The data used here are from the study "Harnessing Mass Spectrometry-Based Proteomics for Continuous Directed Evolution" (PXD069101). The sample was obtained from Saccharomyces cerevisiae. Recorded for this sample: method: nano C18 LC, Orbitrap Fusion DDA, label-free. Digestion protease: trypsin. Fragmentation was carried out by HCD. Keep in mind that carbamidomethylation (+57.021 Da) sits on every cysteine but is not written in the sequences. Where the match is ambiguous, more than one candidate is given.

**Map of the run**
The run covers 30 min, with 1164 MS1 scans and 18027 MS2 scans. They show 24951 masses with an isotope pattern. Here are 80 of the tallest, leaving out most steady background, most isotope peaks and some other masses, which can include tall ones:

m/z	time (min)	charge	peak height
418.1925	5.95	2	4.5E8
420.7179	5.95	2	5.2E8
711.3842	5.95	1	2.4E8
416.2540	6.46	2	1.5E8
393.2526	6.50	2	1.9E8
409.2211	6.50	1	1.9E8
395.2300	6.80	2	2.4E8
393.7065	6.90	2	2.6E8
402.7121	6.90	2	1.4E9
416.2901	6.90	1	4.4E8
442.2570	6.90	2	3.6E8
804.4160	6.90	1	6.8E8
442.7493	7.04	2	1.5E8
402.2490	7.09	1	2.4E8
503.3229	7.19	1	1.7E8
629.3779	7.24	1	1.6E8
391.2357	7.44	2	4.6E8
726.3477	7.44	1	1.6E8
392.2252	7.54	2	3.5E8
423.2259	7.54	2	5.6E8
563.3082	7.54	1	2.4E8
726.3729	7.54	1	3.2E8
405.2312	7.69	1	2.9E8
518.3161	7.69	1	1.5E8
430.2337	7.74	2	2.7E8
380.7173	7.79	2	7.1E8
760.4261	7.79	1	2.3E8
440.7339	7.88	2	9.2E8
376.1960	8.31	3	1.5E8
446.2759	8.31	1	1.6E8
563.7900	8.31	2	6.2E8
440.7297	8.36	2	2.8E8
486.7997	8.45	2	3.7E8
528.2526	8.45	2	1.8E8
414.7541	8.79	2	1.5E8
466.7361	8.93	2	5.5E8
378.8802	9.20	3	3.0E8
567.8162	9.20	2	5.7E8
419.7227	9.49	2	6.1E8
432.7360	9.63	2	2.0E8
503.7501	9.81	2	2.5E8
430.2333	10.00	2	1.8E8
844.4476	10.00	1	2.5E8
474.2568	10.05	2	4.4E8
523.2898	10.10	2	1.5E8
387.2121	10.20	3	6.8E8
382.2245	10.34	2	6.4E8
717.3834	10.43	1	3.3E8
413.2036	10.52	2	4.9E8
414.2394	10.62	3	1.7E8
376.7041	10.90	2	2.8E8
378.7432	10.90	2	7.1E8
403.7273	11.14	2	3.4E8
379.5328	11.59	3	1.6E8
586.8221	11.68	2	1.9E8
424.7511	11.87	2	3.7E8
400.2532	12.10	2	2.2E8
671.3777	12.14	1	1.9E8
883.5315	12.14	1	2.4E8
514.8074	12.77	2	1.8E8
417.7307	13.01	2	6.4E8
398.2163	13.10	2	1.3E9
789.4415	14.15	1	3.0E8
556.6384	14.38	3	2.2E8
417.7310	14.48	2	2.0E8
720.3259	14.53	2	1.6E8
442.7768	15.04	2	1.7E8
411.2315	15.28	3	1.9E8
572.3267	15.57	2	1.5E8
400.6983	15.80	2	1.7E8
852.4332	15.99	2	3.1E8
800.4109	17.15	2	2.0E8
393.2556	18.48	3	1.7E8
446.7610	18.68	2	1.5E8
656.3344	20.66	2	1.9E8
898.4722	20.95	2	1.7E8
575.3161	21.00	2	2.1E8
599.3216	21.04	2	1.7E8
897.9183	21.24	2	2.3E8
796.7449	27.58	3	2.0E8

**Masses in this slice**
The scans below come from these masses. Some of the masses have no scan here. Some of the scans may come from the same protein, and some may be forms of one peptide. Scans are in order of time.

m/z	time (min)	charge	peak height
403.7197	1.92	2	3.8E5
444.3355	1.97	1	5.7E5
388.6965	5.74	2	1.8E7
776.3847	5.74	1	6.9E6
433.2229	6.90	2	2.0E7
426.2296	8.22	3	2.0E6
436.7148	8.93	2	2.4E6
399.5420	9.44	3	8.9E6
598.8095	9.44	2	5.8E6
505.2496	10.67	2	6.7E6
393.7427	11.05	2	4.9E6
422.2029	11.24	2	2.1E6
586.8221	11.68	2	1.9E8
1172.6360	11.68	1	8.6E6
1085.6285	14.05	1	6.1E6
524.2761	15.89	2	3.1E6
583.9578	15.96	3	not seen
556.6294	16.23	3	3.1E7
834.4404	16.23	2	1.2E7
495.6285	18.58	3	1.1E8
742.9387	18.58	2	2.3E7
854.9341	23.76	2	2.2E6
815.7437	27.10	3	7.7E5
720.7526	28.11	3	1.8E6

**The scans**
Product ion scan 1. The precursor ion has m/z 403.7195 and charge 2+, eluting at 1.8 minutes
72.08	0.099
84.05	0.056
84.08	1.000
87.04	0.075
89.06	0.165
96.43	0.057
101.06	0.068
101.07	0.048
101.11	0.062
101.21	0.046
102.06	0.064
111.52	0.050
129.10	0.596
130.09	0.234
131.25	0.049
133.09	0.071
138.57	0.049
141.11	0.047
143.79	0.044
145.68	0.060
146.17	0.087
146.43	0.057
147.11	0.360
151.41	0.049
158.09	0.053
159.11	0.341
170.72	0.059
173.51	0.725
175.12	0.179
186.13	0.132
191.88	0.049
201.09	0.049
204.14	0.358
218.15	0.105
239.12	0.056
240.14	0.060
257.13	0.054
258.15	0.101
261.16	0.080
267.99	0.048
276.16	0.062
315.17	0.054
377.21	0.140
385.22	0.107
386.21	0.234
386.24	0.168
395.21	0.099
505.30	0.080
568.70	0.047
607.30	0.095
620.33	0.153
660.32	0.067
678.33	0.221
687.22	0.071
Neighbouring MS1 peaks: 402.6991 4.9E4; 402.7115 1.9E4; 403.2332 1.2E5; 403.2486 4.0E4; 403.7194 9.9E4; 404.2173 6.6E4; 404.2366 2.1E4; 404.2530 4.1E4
Ions assigned:
ion	m/z
y1 +K	147.11
y2 +E	276.16
y3 +T	377.21
y4 +K	505.30
y5 +D	620.33
b6	660.32
y1-H2O	129.10
y1-NH3	130.09
y2-H2O	258.15
a2	159.11
precursor-NH3²⁺	395.21
immonium V	72.08
immonium E-H2O	84.05
immonium K-NH3	84.08
immonium K	101.11
immonium E	102.06
Likeliest peptide: SVDKTEK
Confidence in the match: likely
Alternatives: KATETEK (long shot)
The evidence is split between these peptides.
From: Elongation factor 1-alpha (TEF1, P02994), if the peptide is right

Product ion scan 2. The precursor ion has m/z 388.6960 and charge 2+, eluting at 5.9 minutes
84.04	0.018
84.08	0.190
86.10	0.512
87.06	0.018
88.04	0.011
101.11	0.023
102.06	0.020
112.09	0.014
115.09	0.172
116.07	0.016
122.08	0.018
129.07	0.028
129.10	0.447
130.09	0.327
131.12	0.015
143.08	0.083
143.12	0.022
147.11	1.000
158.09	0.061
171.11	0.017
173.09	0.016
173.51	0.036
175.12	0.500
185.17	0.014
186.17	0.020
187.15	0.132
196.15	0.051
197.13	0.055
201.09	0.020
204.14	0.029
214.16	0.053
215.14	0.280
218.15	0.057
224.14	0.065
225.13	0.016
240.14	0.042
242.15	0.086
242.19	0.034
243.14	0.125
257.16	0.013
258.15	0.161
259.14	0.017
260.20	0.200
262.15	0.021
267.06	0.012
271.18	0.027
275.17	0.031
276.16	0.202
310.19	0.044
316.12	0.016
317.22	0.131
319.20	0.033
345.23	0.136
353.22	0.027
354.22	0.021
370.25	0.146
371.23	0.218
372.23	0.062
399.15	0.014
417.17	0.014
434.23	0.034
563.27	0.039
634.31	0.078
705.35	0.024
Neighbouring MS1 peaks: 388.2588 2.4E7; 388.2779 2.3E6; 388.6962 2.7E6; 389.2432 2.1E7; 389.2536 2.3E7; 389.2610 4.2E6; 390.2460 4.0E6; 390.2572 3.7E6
Ions assigned:
ion	m/z
y1 +K	147.11
y2 +A	218.15
y3 +T	319.20
y4 +D	434.23
y5 +E	563.27
y6 +A	634.31
y7 +A	705.35
b2 +AA	143.08
y1-H2O	129.10
y1-NH3	130.09
a2	115.09
internal-AED	316.12
internal-AEDT	417.17
immonium E-H2O	84.04
immonium K-NH3	84.08
immonium D	88.04
immonium K	101.11
immonium E	102.06
Likeliest peptide: AAAEDTAK
Confidence in the match: near certain
From: Aspartate--tRNA ligase, cytoplasmic (DPS1, P04802)

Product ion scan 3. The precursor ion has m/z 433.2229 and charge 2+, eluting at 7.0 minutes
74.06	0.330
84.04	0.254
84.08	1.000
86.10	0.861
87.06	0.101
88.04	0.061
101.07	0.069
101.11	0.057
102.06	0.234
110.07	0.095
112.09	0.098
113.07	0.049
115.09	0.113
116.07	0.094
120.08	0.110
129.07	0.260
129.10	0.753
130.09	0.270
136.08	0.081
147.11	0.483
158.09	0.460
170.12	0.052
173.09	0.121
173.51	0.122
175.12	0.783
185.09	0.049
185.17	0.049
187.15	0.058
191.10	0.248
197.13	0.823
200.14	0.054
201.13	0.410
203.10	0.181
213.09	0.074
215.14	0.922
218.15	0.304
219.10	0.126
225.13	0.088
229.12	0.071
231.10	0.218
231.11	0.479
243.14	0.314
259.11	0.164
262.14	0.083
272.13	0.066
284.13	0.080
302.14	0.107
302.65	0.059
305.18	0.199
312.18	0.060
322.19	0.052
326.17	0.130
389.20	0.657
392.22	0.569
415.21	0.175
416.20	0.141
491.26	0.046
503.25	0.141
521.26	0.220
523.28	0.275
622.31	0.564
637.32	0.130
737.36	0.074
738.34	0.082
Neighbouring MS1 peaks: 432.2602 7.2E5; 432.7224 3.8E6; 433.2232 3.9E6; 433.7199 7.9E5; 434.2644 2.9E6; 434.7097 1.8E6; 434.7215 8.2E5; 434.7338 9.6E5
Ions assigned:
ion	m/z
y1 +K	147.11
y2 +A	218.15
y3 +S	305.18
y4 +S	392.22
y5 +E	521.26
y6 +T	622.31
b2 +EI	243.14
y1-H2O	129.10
y1-NH3	130.09
y2-H2O	200.14
y2-NH3	201.13
y5-H2O	503.25
y6-H2O²⁺	302.65
b2-H2O	225.13
b3-H2O	326.17
a1	102.06
a2	215.14
immonium T	74.06
immonium E-H2O	84.04
immonium K-NH3	84.08
immonium L/I	86.10
immonium K	101.11
Likeliest peptide: EITESSAK isolated at M+1
Confidence in the match: near certain
From: Phosphoserine phosphatase (SER2, P42941)

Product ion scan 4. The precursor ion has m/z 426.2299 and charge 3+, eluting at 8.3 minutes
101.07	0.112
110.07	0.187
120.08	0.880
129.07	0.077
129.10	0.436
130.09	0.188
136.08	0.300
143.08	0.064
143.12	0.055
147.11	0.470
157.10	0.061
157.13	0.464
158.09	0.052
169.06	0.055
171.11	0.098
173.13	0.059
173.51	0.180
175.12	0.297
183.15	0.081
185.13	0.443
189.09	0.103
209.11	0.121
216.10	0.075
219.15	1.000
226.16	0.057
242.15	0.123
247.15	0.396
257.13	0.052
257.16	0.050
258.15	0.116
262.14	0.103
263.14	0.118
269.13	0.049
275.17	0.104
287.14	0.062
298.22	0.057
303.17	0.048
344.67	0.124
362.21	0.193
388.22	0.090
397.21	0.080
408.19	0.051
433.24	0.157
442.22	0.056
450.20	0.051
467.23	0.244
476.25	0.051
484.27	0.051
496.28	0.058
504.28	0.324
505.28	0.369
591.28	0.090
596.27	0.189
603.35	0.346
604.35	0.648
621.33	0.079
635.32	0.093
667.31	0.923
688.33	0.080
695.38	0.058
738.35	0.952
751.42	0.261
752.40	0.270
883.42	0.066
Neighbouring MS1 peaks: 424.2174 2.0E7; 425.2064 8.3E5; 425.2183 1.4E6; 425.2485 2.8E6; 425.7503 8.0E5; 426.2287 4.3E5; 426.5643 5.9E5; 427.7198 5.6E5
Ions assigned:
ion	m/z
y1 +K	147.11
y4 +PGS	388.22
y5²⁺ +H	263.14
b2 +AH	209.11
b7	752.40
y1-H2O	129.10
y1-NH3	130.09
immonium H	110.07
Likeliest peptide: AHLESLTHPGSK
Confidence in the match: very likely
From: Suppressor of disruption of TFIIS (SDT1, P53078)
Probable second peptide in the scan: VFVAASQK [z=2] - b2 247.15, y2 275.17, y3 362.21, y4 433.24, y5 504.28, y6 603.35

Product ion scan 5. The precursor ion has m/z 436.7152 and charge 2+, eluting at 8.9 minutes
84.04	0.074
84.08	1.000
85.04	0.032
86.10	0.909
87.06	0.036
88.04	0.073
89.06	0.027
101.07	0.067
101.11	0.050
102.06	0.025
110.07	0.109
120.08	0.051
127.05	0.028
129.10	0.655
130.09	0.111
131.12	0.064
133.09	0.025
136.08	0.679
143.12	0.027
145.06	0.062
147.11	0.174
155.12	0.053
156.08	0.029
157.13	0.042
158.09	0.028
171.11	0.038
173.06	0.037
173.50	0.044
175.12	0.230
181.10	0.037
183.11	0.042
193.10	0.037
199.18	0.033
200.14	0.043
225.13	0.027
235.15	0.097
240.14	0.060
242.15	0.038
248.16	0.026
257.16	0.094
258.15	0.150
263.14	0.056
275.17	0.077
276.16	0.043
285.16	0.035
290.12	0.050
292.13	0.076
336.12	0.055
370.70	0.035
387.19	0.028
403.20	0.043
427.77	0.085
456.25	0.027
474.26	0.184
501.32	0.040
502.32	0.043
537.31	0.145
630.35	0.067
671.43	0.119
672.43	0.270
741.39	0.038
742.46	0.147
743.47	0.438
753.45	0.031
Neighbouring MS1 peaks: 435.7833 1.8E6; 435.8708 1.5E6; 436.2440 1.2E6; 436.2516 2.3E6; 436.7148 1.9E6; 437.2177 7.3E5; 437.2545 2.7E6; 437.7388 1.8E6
Ions assigned:
ion	m/z
y1 +K	147.11
y2 +Q	275.17
y4 +VY	537.31
b2 +DG	173.06
b3 +Y	336.12
y1-H2O	129.10
y1-NH3	130.09
y2-NH3	258.15
a1	88.04
a2	145.06
immonium Q-NH3	84.04
immonium K-NH3	84.08
immonium Q	101.07
immonium K	101.11
immonium Y	136.08
Likeliest peptide: DGYVYQK
Confidence in the match: very likely
From: Methylenetetrahydrofolate reductase 2 (MET13, P53128)
Probable second peptide in the scan: KAGLNIVR [z=2] - y1 175.12, b2 200.14, b3 257.16, y4 501.32, y6 671.43, y7 742.46

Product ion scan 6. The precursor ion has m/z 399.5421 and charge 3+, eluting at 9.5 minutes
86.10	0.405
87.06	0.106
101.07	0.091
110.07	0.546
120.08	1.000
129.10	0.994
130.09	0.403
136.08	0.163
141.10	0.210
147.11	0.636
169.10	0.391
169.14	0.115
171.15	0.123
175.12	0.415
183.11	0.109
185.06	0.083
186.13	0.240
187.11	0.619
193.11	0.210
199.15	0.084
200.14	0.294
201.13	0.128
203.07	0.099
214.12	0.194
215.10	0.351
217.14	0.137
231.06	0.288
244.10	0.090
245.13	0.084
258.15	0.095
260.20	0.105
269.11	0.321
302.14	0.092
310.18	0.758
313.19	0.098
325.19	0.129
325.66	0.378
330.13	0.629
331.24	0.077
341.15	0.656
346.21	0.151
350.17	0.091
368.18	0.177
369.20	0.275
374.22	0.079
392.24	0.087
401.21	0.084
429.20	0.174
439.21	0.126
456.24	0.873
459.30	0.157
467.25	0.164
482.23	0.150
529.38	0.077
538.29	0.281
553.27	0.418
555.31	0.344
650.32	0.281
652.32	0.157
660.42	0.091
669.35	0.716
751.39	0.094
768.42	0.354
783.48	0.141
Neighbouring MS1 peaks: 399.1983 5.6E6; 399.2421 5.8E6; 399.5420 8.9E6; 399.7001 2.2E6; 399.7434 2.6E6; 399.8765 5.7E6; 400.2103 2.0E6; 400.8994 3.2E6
Ions assigned:
ion	m/z
y1 +R	175.12
y3 +GH	369.20
y4 +S	456.24
y5 +V	555.31
y6 +N	669.35
y7 +V	768.42
b2 +VD	215.10
b3 +D	330.13
b4 +V	429.20
y4-NH3	439.21
y6-NH3	652.32
y7-NH3	751.39
a2	187.11
a3	302.14
a4	401.21
internal-VVN	313.19
immonium N	87.06
immonium H	110.07
Likeliest peptide: VDDVVNVSGHR
Confidence in the match: near certain
From: Acetyl-coenzyme A synthetase 2 (ACS2, P52910) (or a close relative)

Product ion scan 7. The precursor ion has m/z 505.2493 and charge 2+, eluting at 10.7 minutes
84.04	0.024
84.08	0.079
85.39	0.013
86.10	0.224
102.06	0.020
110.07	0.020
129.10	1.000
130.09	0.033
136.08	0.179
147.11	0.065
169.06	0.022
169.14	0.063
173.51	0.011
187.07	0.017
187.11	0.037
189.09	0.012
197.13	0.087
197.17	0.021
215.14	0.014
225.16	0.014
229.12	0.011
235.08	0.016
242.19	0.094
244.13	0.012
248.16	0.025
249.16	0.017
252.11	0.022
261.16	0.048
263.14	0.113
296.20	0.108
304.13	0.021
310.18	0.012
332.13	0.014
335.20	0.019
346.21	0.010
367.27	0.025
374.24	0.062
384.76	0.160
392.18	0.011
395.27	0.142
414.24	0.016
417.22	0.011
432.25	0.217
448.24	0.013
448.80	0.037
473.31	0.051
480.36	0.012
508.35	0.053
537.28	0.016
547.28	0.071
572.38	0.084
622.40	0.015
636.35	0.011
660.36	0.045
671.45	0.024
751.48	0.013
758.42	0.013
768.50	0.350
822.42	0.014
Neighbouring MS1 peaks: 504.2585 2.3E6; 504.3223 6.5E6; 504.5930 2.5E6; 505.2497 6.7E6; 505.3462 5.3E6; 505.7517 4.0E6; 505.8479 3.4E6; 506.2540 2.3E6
Ions assigned:
ion	m/z
y1 +K	147.11
y2 +T	248.16
y3 +S	335.20
y4 +P	432.25
y5 +D	547.28
y6 +L	660.36
b2 +EG	187.07
y1-H2O	129.10
y1-NH3	130.09
y4-H2O	414.24
b2-H2O	169.06
b3-H2O	332.13
a1	102.06
internal-YLD	392.18
immonium E-H2O	84.04
immonium K-NH3	84.08
immonium L/I	86.10
immonium Y	136.08
Likeliest peptide: EGYLDPSTK
Confidence in the match: near certain
From: Glucose-6-phosphate 1-dehydrogenase (ZWF1, P11412)
Probable second peptide in the scan: IKPVVVINK [z=2] - b2 242.19, y2 261.16, y3 374.24, y4 473.31, y5 572.38, y6 671.45, y7 768.50

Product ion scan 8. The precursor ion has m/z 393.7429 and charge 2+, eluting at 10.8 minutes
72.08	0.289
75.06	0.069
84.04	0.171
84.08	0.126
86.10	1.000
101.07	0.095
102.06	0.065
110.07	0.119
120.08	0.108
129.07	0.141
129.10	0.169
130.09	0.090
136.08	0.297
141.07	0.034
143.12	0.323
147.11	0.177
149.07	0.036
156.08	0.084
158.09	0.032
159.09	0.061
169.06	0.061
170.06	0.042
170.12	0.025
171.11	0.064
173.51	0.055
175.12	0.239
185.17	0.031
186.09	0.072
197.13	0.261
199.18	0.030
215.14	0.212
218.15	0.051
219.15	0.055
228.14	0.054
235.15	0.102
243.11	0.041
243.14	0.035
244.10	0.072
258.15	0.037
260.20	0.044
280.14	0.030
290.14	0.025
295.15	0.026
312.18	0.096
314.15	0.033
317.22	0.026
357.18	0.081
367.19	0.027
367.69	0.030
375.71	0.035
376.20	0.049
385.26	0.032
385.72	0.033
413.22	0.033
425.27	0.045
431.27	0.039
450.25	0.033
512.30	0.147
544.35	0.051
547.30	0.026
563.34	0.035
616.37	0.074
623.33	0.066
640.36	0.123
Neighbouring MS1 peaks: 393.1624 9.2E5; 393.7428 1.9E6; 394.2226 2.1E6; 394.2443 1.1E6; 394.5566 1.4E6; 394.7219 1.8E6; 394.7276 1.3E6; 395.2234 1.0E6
Ions assigned:
ion	m/z
y1 +K	147.11
y2 +I	260.20
y5 +NEL	616.37
b2 +AV	171.11
y1-H2O	129.10
y1-NH3	130.09
a2	143.12
internal-NEL	357.18
immonium V	72.08
immonium E-H2O	84.04
immonium K-NH3	84.08
immonium L/I	86.10
immonium E	102.06
Likeliest peptide: AVNELIK
Confidence in the match: long shot
Alternatives: EILNVAK (long shot)
The evidence is split between these peptides.
From: Proteasome-interacting protein CIC1 (CIC1, P38779), if the peptide is right

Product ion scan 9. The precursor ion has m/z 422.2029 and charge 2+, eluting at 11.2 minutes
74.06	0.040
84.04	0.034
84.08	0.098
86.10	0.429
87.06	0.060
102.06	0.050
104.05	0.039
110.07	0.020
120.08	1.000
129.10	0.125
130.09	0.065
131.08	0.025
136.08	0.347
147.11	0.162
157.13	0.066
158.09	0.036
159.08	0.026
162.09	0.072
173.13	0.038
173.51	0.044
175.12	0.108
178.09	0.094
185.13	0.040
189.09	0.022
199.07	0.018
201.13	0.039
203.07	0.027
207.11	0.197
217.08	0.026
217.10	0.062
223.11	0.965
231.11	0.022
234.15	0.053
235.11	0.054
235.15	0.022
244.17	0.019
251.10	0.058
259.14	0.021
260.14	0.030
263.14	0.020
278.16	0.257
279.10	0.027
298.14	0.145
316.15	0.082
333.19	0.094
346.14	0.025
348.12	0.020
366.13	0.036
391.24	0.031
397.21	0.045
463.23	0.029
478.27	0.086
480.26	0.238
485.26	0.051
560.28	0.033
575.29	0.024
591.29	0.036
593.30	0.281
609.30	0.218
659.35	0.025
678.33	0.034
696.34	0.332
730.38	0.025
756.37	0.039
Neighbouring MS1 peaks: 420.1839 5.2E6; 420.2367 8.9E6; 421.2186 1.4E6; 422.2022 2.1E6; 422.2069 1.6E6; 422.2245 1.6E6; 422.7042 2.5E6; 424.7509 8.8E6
Ions assigned:
ion	m/z
y1 +K	147.11
y2 +M	278.16
y3 +I	391.24
y4 +S	478.27
y5 +D	593.30
y6 +Y	756.37
b2 +SY	251.10
b3 +D	366.13
y1-H2O	129.10
y1-NH3	130.09
y2-H2O	260.14
y5-H2O	575.29
b3-H2O	348.12
a2	223.11
internal-SI-CO	173.13
internal-SI	201.13
internal-DS	203.07
internal-YD	279.10
internal-DSI-H2O	298.14
internal-DSI	316.15
immonium K-NH3	84.08
immonium L/I	86.10
immonium M	104.05
immonium Y	136.08
Likeliest peptide: SYDSIMK
Confidence in the match: near certain
From: Ras-related protein SEC4 (SEC4, P07560)

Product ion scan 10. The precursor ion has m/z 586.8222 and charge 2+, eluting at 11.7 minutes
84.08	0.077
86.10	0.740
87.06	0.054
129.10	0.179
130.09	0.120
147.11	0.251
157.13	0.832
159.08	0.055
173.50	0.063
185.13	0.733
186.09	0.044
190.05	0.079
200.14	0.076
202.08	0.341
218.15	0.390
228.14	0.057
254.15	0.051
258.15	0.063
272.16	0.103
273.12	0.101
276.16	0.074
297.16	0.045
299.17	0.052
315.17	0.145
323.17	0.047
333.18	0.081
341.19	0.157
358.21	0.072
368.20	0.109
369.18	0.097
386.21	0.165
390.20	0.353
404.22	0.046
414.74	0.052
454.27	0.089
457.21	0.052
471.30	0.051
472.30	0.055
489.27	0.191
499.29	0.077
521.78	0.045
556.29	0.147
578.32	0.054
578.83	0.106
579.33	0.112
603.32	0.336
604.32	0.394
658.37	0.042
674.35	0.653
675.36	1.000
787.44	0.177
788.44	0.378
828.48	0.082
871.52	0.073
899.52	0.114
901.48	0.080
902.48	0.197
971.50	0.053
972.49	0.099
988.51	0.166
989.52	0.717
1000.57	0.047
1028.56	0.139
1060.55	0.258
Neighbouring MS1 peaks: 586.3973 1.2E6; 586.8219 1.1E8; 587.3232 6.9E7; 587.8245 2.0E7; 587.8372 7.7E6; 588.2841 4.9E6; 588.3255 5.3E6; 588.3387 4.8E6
Ions assigned:
ion	m/z
y1 +K	147.11
y2 +A	218.15
y3 +D	333.18
y4 +G	390.20
y5 +V	489.27
y6 +N	603.32
y7 +A	674.35
y8 +L	787.44
y9 +N	901.48
y10 +S	988.51
b2 +LA	185.13
b3 +S	272.16
b4 +N	386.21
b5 +L	499.29
y1-H2O	129.10
y1-NH3	130.09
y2-H2O	200.14
y3-H2O	315.17
b3-H2O	254.15
b4-H2O	368.20
b4-NH3	369.18
a2	157.13
a4	358.21
a5	471.30
internal-AS	159.08
internal-AN	186.09
internal-SN	202.08
internal-NL	228.14
internal-ASN	273.12
internal-NLA	299.17
immonium K-NH3	84.08
immonium L/I	86.10
immonium N	87.06
Likeliest peptide: LASNLANVGDAK
Confidence in the match: near certain
From: Homocysteine/cysteine synthase (MET17, P06106)

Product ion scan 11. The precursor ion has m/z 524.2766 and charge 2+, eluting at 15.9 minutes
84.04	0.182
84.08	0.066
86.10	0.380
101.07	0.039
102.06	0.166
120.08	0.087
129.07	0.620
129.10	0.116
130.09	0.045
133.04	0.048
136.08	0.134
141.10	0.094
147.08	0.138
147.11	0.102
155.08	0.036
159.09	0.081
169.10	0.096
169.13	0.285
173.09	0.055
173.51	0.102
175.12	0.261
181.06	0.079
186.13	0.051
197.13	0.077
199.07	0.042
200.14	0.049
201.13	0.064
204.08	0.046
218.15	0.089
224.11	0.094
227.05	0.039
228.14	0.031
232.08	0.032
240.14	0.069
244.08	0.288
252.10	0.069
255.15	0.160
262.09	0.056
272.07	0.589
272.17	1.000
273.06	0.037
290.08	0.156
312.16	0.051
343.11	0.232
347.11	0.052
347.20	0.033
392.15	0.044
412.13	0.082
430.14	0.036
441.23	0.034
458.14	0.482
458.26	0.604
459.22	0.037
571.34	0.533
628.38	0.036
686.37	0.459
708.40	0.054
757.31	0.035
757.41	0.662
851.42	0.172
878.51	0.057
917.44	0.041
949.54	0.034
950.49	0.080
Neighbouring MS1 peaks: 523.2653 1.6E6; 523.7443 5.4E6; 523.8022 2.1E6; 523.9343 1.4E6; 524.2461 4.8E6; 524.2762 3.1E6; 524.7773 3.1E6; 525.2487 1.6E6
Ions assigned:
ion	m/z
y1 +K	147.11
y2 +A	218.15
y3 +E	347.20
y7	851.42
y8 +V	950.49
b2 +PV	197.13
b3 +D	312.16
y1-H2O	129.10
y1-NH3	130.09
y2-H2O	200.14
y2-NH3	201.13
a2	169.13
immonium E-H2O	84.04
immonium K-NH3	84.08
immonium L/I	86.10
immonium E	102.06
immonium F	120.08
Likeliest peptide: PVDEFLEAK
Confidence in the match: very likely
From: 5-methyltetrahydropteroyltriglutamate--homocysteine methyltransferase (MET6, P05694)

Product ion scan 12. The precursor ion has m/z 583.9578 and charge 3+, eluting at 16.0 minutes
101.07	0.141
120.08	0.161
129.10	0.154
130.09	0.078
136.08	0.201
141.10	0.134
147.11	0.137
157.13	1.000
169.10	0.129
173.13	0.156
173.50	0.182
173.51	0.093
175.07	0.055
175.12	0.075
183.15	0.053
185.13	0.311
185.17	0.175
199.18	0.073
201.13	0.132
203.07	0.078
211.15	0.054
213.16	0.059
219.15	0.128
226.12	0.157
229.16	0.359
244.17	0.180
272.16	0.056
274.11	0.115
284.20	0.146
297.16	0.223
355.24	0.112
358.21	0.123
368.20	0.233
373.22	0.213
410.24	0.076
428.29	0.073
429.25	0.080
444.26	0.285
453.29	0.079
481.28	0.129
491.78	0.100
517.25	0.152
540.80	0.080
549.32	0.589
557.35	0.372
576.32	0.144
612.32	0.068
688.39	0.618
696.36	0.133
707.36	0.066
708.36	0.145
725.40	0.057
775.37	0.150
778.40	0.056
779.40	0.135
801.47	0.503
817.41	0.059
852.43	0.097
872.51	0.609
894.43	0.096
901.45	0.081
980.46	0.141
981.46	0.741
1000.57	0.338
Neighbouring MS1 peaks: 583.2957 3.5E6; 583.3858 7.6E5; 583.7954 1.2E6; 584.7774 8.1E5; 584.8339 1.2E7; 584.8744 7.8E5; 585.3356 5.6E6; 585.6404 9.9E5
Ions assigned:
ion	m/z
y1 +K	147.11
y7	901.45
y13²⁺	775.37
b2 +LS	201.13
y1-H2O	129.10
y1-NH3	130.09
a2	173.13
immonium Y	136.08
Likeliest peptide: LSPEDAHVLNNSYYK
Confidence in the match: toss-up
From: Suppressor of disruption of TFIIS (SDT1, P53078), if the peptide is right

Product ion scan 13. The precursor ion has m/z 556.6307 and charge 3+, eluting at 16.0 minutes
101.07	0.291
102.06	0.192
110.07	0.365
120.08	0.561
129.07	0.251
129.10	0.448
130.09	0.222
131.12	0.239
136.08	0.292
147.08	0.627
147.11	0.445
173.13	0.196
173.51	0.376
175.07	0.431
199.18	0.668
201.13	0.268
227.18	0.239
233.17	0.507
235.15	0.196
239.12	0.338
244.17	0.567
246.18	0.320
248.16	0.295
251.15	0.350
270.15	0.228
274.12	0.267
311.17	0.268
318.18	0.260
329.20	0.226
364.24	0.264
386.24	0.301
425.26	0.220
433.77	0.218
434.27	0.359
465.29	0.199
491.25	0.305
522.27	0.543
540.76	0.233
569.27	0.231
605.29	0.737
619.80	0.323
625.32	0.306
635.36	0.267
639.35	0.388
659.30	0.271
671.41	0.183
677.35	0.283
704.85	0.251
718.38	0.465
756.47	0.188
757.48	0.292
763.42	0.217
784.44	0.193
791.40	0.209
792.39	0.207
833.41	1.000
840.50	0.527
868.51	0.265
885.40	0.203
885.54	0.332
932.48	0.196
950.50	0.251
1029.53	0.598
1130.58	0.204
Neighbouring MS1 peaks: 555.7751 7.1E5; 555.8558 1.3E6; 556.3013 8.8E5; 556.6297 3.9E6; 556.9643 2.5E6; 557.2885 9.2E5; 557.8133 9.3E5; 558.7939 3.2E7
Ions assigned:
ion	m/z
y1 +K	147.11
y2 +T	248.16
y4 +NE	491.25
y5 +N	605.29
y6 +L	718.38
y7 +D	833.41
y8 +V	932.48
y9 +P	1029.53
y10 +T	1130.58
b2 +SS	175.07
b6	639.35
b9 +PVD	950.50
y1-H2O	129.10
y1-NH3	130.09
y11-H2O²⁺	625.32
b3-H2O	270.15
b6-H2O²⁺	311.17
a2	147.08
internal-LLH	364.24
internal-LLHT	465.29
immonium E	102.06
immonium H	110.07
Likeliest peptide: SSLLHTPVDLNNETK
Confidence in the match: near certain
From: 5-methyltetrahydropteroyltriglutamate--homocysteine methyltransferase (MET6, P05694)

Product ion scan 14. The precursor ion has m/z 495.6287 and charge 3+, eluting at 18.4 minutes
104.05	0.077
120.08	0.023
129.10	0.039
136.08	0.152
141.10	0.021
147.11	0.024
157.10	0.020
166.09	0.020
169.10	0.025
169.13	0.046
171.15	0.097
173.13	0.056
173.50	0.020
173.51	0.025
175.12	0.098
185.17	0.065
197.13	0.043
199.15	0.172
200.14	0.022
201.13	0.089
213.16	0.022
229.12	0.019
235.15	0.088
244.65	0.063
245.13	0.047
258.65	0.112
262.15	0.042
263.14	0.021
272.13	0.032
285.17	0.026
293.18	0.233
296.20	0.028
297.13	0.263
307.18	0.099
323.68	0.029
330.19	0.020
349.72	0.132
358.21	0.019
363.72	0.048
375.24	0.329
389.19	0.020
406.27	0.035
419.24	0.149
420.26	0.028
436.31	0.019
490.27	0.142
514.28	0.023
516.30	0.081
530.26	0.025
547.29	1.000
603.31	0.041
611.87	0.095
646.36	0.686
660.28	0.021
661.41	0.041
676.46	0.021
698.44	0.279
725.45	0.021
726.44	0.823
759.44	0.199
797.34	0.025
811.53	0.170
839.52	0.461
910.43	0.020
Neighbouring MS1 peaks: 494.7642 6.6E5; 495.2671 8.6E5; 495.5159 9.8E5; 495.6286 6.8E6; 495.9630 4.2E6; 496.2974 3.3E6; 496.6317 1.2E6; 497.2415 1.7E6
Ions assigned:
ion	m/z
y1 +R	175.12
y2 +S	262.15
y3 +L	375.24
y4 +D	490.27
y5 +G	547.29
y6 +V	646.36
y6²⁺	323.68
y7 +I	759.44
y11²⁺	611.87
y12²⁺ +V	661.41
b2 +YV	263.14
b3 +R	419.24
b4 +P	516.30
b4²⁺	258.65
b5²⁺ +P	307.18
b6 +I	726.44
b6²⁺	363.72
b7 +I	839.52
b7²⁺	420.26
y3-NH3	358.21
y5-NH3	530.26
a2	235.15
a6	698.44
a7	811.53
internal-VG-CO	129.10
internal-VG	157.10
internal-LS-CO	173.13
internal-IV-CO	185.17
internal-LS	201.13
internal-IV	213.16
internal-DL	229.12
internal-VGD	272.13
immonium Y	136.08
Likeliest peptide: YVRPPIIVGDLSR
Confidence in the match: near certain
From: 5-methyltetrahydropteroyltriglutamate--homocysteine methyltransferase (MET6, P05694)

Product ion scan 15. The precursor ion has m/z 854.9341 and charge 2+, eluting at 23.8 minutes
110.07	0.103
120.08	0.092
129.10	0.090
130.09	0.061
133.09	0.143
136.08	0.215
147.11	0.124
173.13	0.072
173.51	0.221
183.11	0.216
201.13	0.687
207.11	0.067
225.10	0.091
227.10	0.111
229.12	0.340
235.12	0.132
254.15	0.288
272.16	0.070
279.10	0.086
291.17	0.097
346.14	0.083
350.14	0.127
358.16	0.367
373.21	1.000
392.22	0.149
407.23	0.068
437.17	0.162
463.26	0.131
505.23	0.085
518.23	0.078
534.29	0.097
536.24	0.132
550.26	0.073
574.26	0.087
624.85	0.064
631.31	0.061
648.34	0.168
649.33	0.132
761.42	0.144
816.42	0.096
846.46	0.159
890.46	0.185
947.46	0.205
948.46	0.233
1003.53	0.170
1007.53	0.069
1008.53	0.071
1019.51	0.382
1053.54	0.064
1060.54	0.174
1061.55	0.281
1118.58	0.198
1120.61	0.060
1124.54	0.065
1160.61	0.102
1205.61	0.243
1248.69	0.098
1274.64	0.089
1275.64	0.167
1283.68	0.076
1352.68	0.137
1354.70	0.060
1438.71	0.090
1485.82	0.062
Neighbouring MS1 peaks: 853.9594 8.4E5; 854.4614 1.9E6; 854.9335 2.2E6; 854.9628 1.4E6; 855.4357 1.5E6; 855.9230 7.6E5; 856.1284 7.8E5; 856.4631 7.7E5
Ions assigned:
ion	m/z
y1 +K	147.11
y3 +PE	373.21
y7	816.42
y8 +M	947.46
y9 +I	1060.54
y11 +DV	1274.64
b2 +IS	201.13
b3 +A	272.16
b5 +YD	550.26
b6 +V	649.33
y1-H2O	129.10
y1-NH3	130.09
b2-H2O	183.11
b3-H2O	254.15
b6-H2O	631.31
a2	173.13
internal-AYD	350.14
internal-SAYD	437.17
immonium Y	136.08
y8 13C	948.46
Likeliest peptide: ISAYDVIMENSIPEK
Confidence in the match: near certain
From: Phosphoribosylaminoimidazole-succinocarboxamide synthase (ADE1, P27616)

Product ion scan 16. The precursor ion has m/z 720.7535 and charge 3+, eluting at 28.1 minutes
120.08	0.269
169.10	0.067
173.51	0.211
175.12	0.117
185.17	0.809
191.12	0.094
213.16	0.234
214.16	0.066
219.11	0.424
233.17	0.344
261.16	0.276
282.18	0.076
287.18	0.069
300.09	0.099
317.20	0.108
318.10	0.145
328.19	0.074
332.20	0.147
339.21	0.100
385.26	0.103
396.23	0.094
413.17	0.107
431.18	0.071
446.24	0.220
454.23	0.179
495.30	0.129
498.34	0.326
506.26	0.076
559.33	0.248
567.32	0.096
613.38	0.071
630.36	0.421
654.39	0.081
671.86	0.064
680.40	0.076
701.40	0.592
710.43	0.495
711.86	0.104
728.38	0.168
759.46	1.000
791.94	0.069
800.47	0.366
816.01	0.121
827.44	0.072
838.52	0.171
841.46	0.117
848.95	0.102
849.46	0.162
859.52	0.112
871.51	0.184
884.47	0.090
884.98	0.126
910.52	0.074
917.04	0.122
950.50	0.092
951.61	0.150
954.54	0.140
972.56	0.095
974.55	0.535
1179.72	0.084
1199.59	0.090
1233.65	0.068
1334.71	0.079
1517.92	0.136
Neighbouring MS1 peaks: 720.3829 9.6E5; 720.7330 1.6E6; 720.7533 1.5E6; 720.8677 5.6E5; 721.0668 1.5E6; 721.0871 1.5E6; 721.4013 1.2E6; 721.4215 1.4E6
Ions assigned:
ion	m/z
y1 +R	175.12
y3 +PL	385.26
y4 +I	498.34
y5 +D	613.38
y6 +P	710.43
y7 +K	838.52
y8 +L	951.61
y10 +DI	1179.72
y11²⁺ +Q	654.39
y13 +PL	1517.92
y13²⁺	759.46
y14²⁺ +L	816.01
y15²⁺ +S	859.52
y16²⁺ +D	917.04
y17²⁺ +D	974.55
b2 +LV	213.16
b3 +D	328.19
a2	185.17
internal-DDS-H2O	300.09
internal-DDS	318.10
internal-PLQ	339.21
internal-DDSL	431.18
internal-PLQD	454.23
internal-PLQDI	567.32
internal-PLQDIL	680.40
Likeliest peptide: LVDDSLPLQDILKPDIPLR
Confidence in the match: near certain
From: Suppressor of disruption of TFIIS (SDT1, P53078)

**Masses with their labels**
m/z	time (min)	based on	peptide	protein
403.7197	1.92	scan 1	SVDKTEK (uncertain)	TEF1, if the peptide is right
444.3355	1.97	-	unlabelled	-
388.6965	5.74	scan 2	AAAEDTAK	DPS1
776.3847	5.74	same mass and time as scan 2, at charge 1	AAAEDTAK	DPS1
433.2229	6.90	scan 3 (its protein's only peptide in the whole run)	EITESSAK isolated at M+1	SER2 (rests on one peptide)
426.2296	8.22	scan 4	AHLESLTHPGSK	SDT1
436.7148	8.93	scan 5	DGYVYQK	MET13
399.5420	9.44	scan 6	VDDVVNVSGHR	ACS2 (or a close relative)
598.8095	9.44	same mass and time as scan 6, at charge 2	VDDVVNVSGHR	ACS2 (or a close relative)
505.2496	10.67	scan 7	EGYLDPSTK	ZWF1
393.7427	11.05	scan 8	AVNELIK (only a guess)	CIC1, if the peptide is right
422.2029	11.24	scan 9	SYDSIMK	SEC4
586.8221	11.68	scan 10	LASNLANVGDAK	MET17
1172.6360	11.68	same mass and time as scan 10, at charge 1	LASNLANVGDAK	MET17
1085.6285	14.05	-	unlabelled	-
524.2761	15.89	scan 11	PVDEFLEAK	MET6
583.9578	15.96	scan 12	LSPEDAHVLNNSYYK (uncertain)	SDT1, if the peptide is right
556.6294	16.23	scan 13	SSLLHTPVDLNNETK	MET6
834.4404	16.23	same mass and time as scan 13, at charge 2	SSLLHTPVDLNNETK	MET6
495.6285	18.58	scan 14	YVRPPIIVGDLSR	MET6
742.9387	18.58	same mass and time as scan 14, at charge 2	YVRPPIIVGDLSR	MET6
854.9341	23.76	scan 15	ISAYDVIMENSIPEK	ADE1
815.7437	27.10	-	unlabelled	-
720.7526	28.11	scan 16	LVDDSLPLQDILKPDIPLR	SDT1

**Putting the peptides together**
- Scans 4 and 16: 2 peptides of Suppressor of disruption of TFIIS (SDT1, P53078). These scans cover residues 26-37 and 128-146 of its 280 residues. Scan 12 may belong here too.
- Scans 11, 13 and 14: 3 peptides of 5-methyltetrahydropteroyltriglutamate--homocysteine methyltransferase (MET6, P05694). These scans cover residues 147-155, 335-349 and 529-541 of its 767 residues.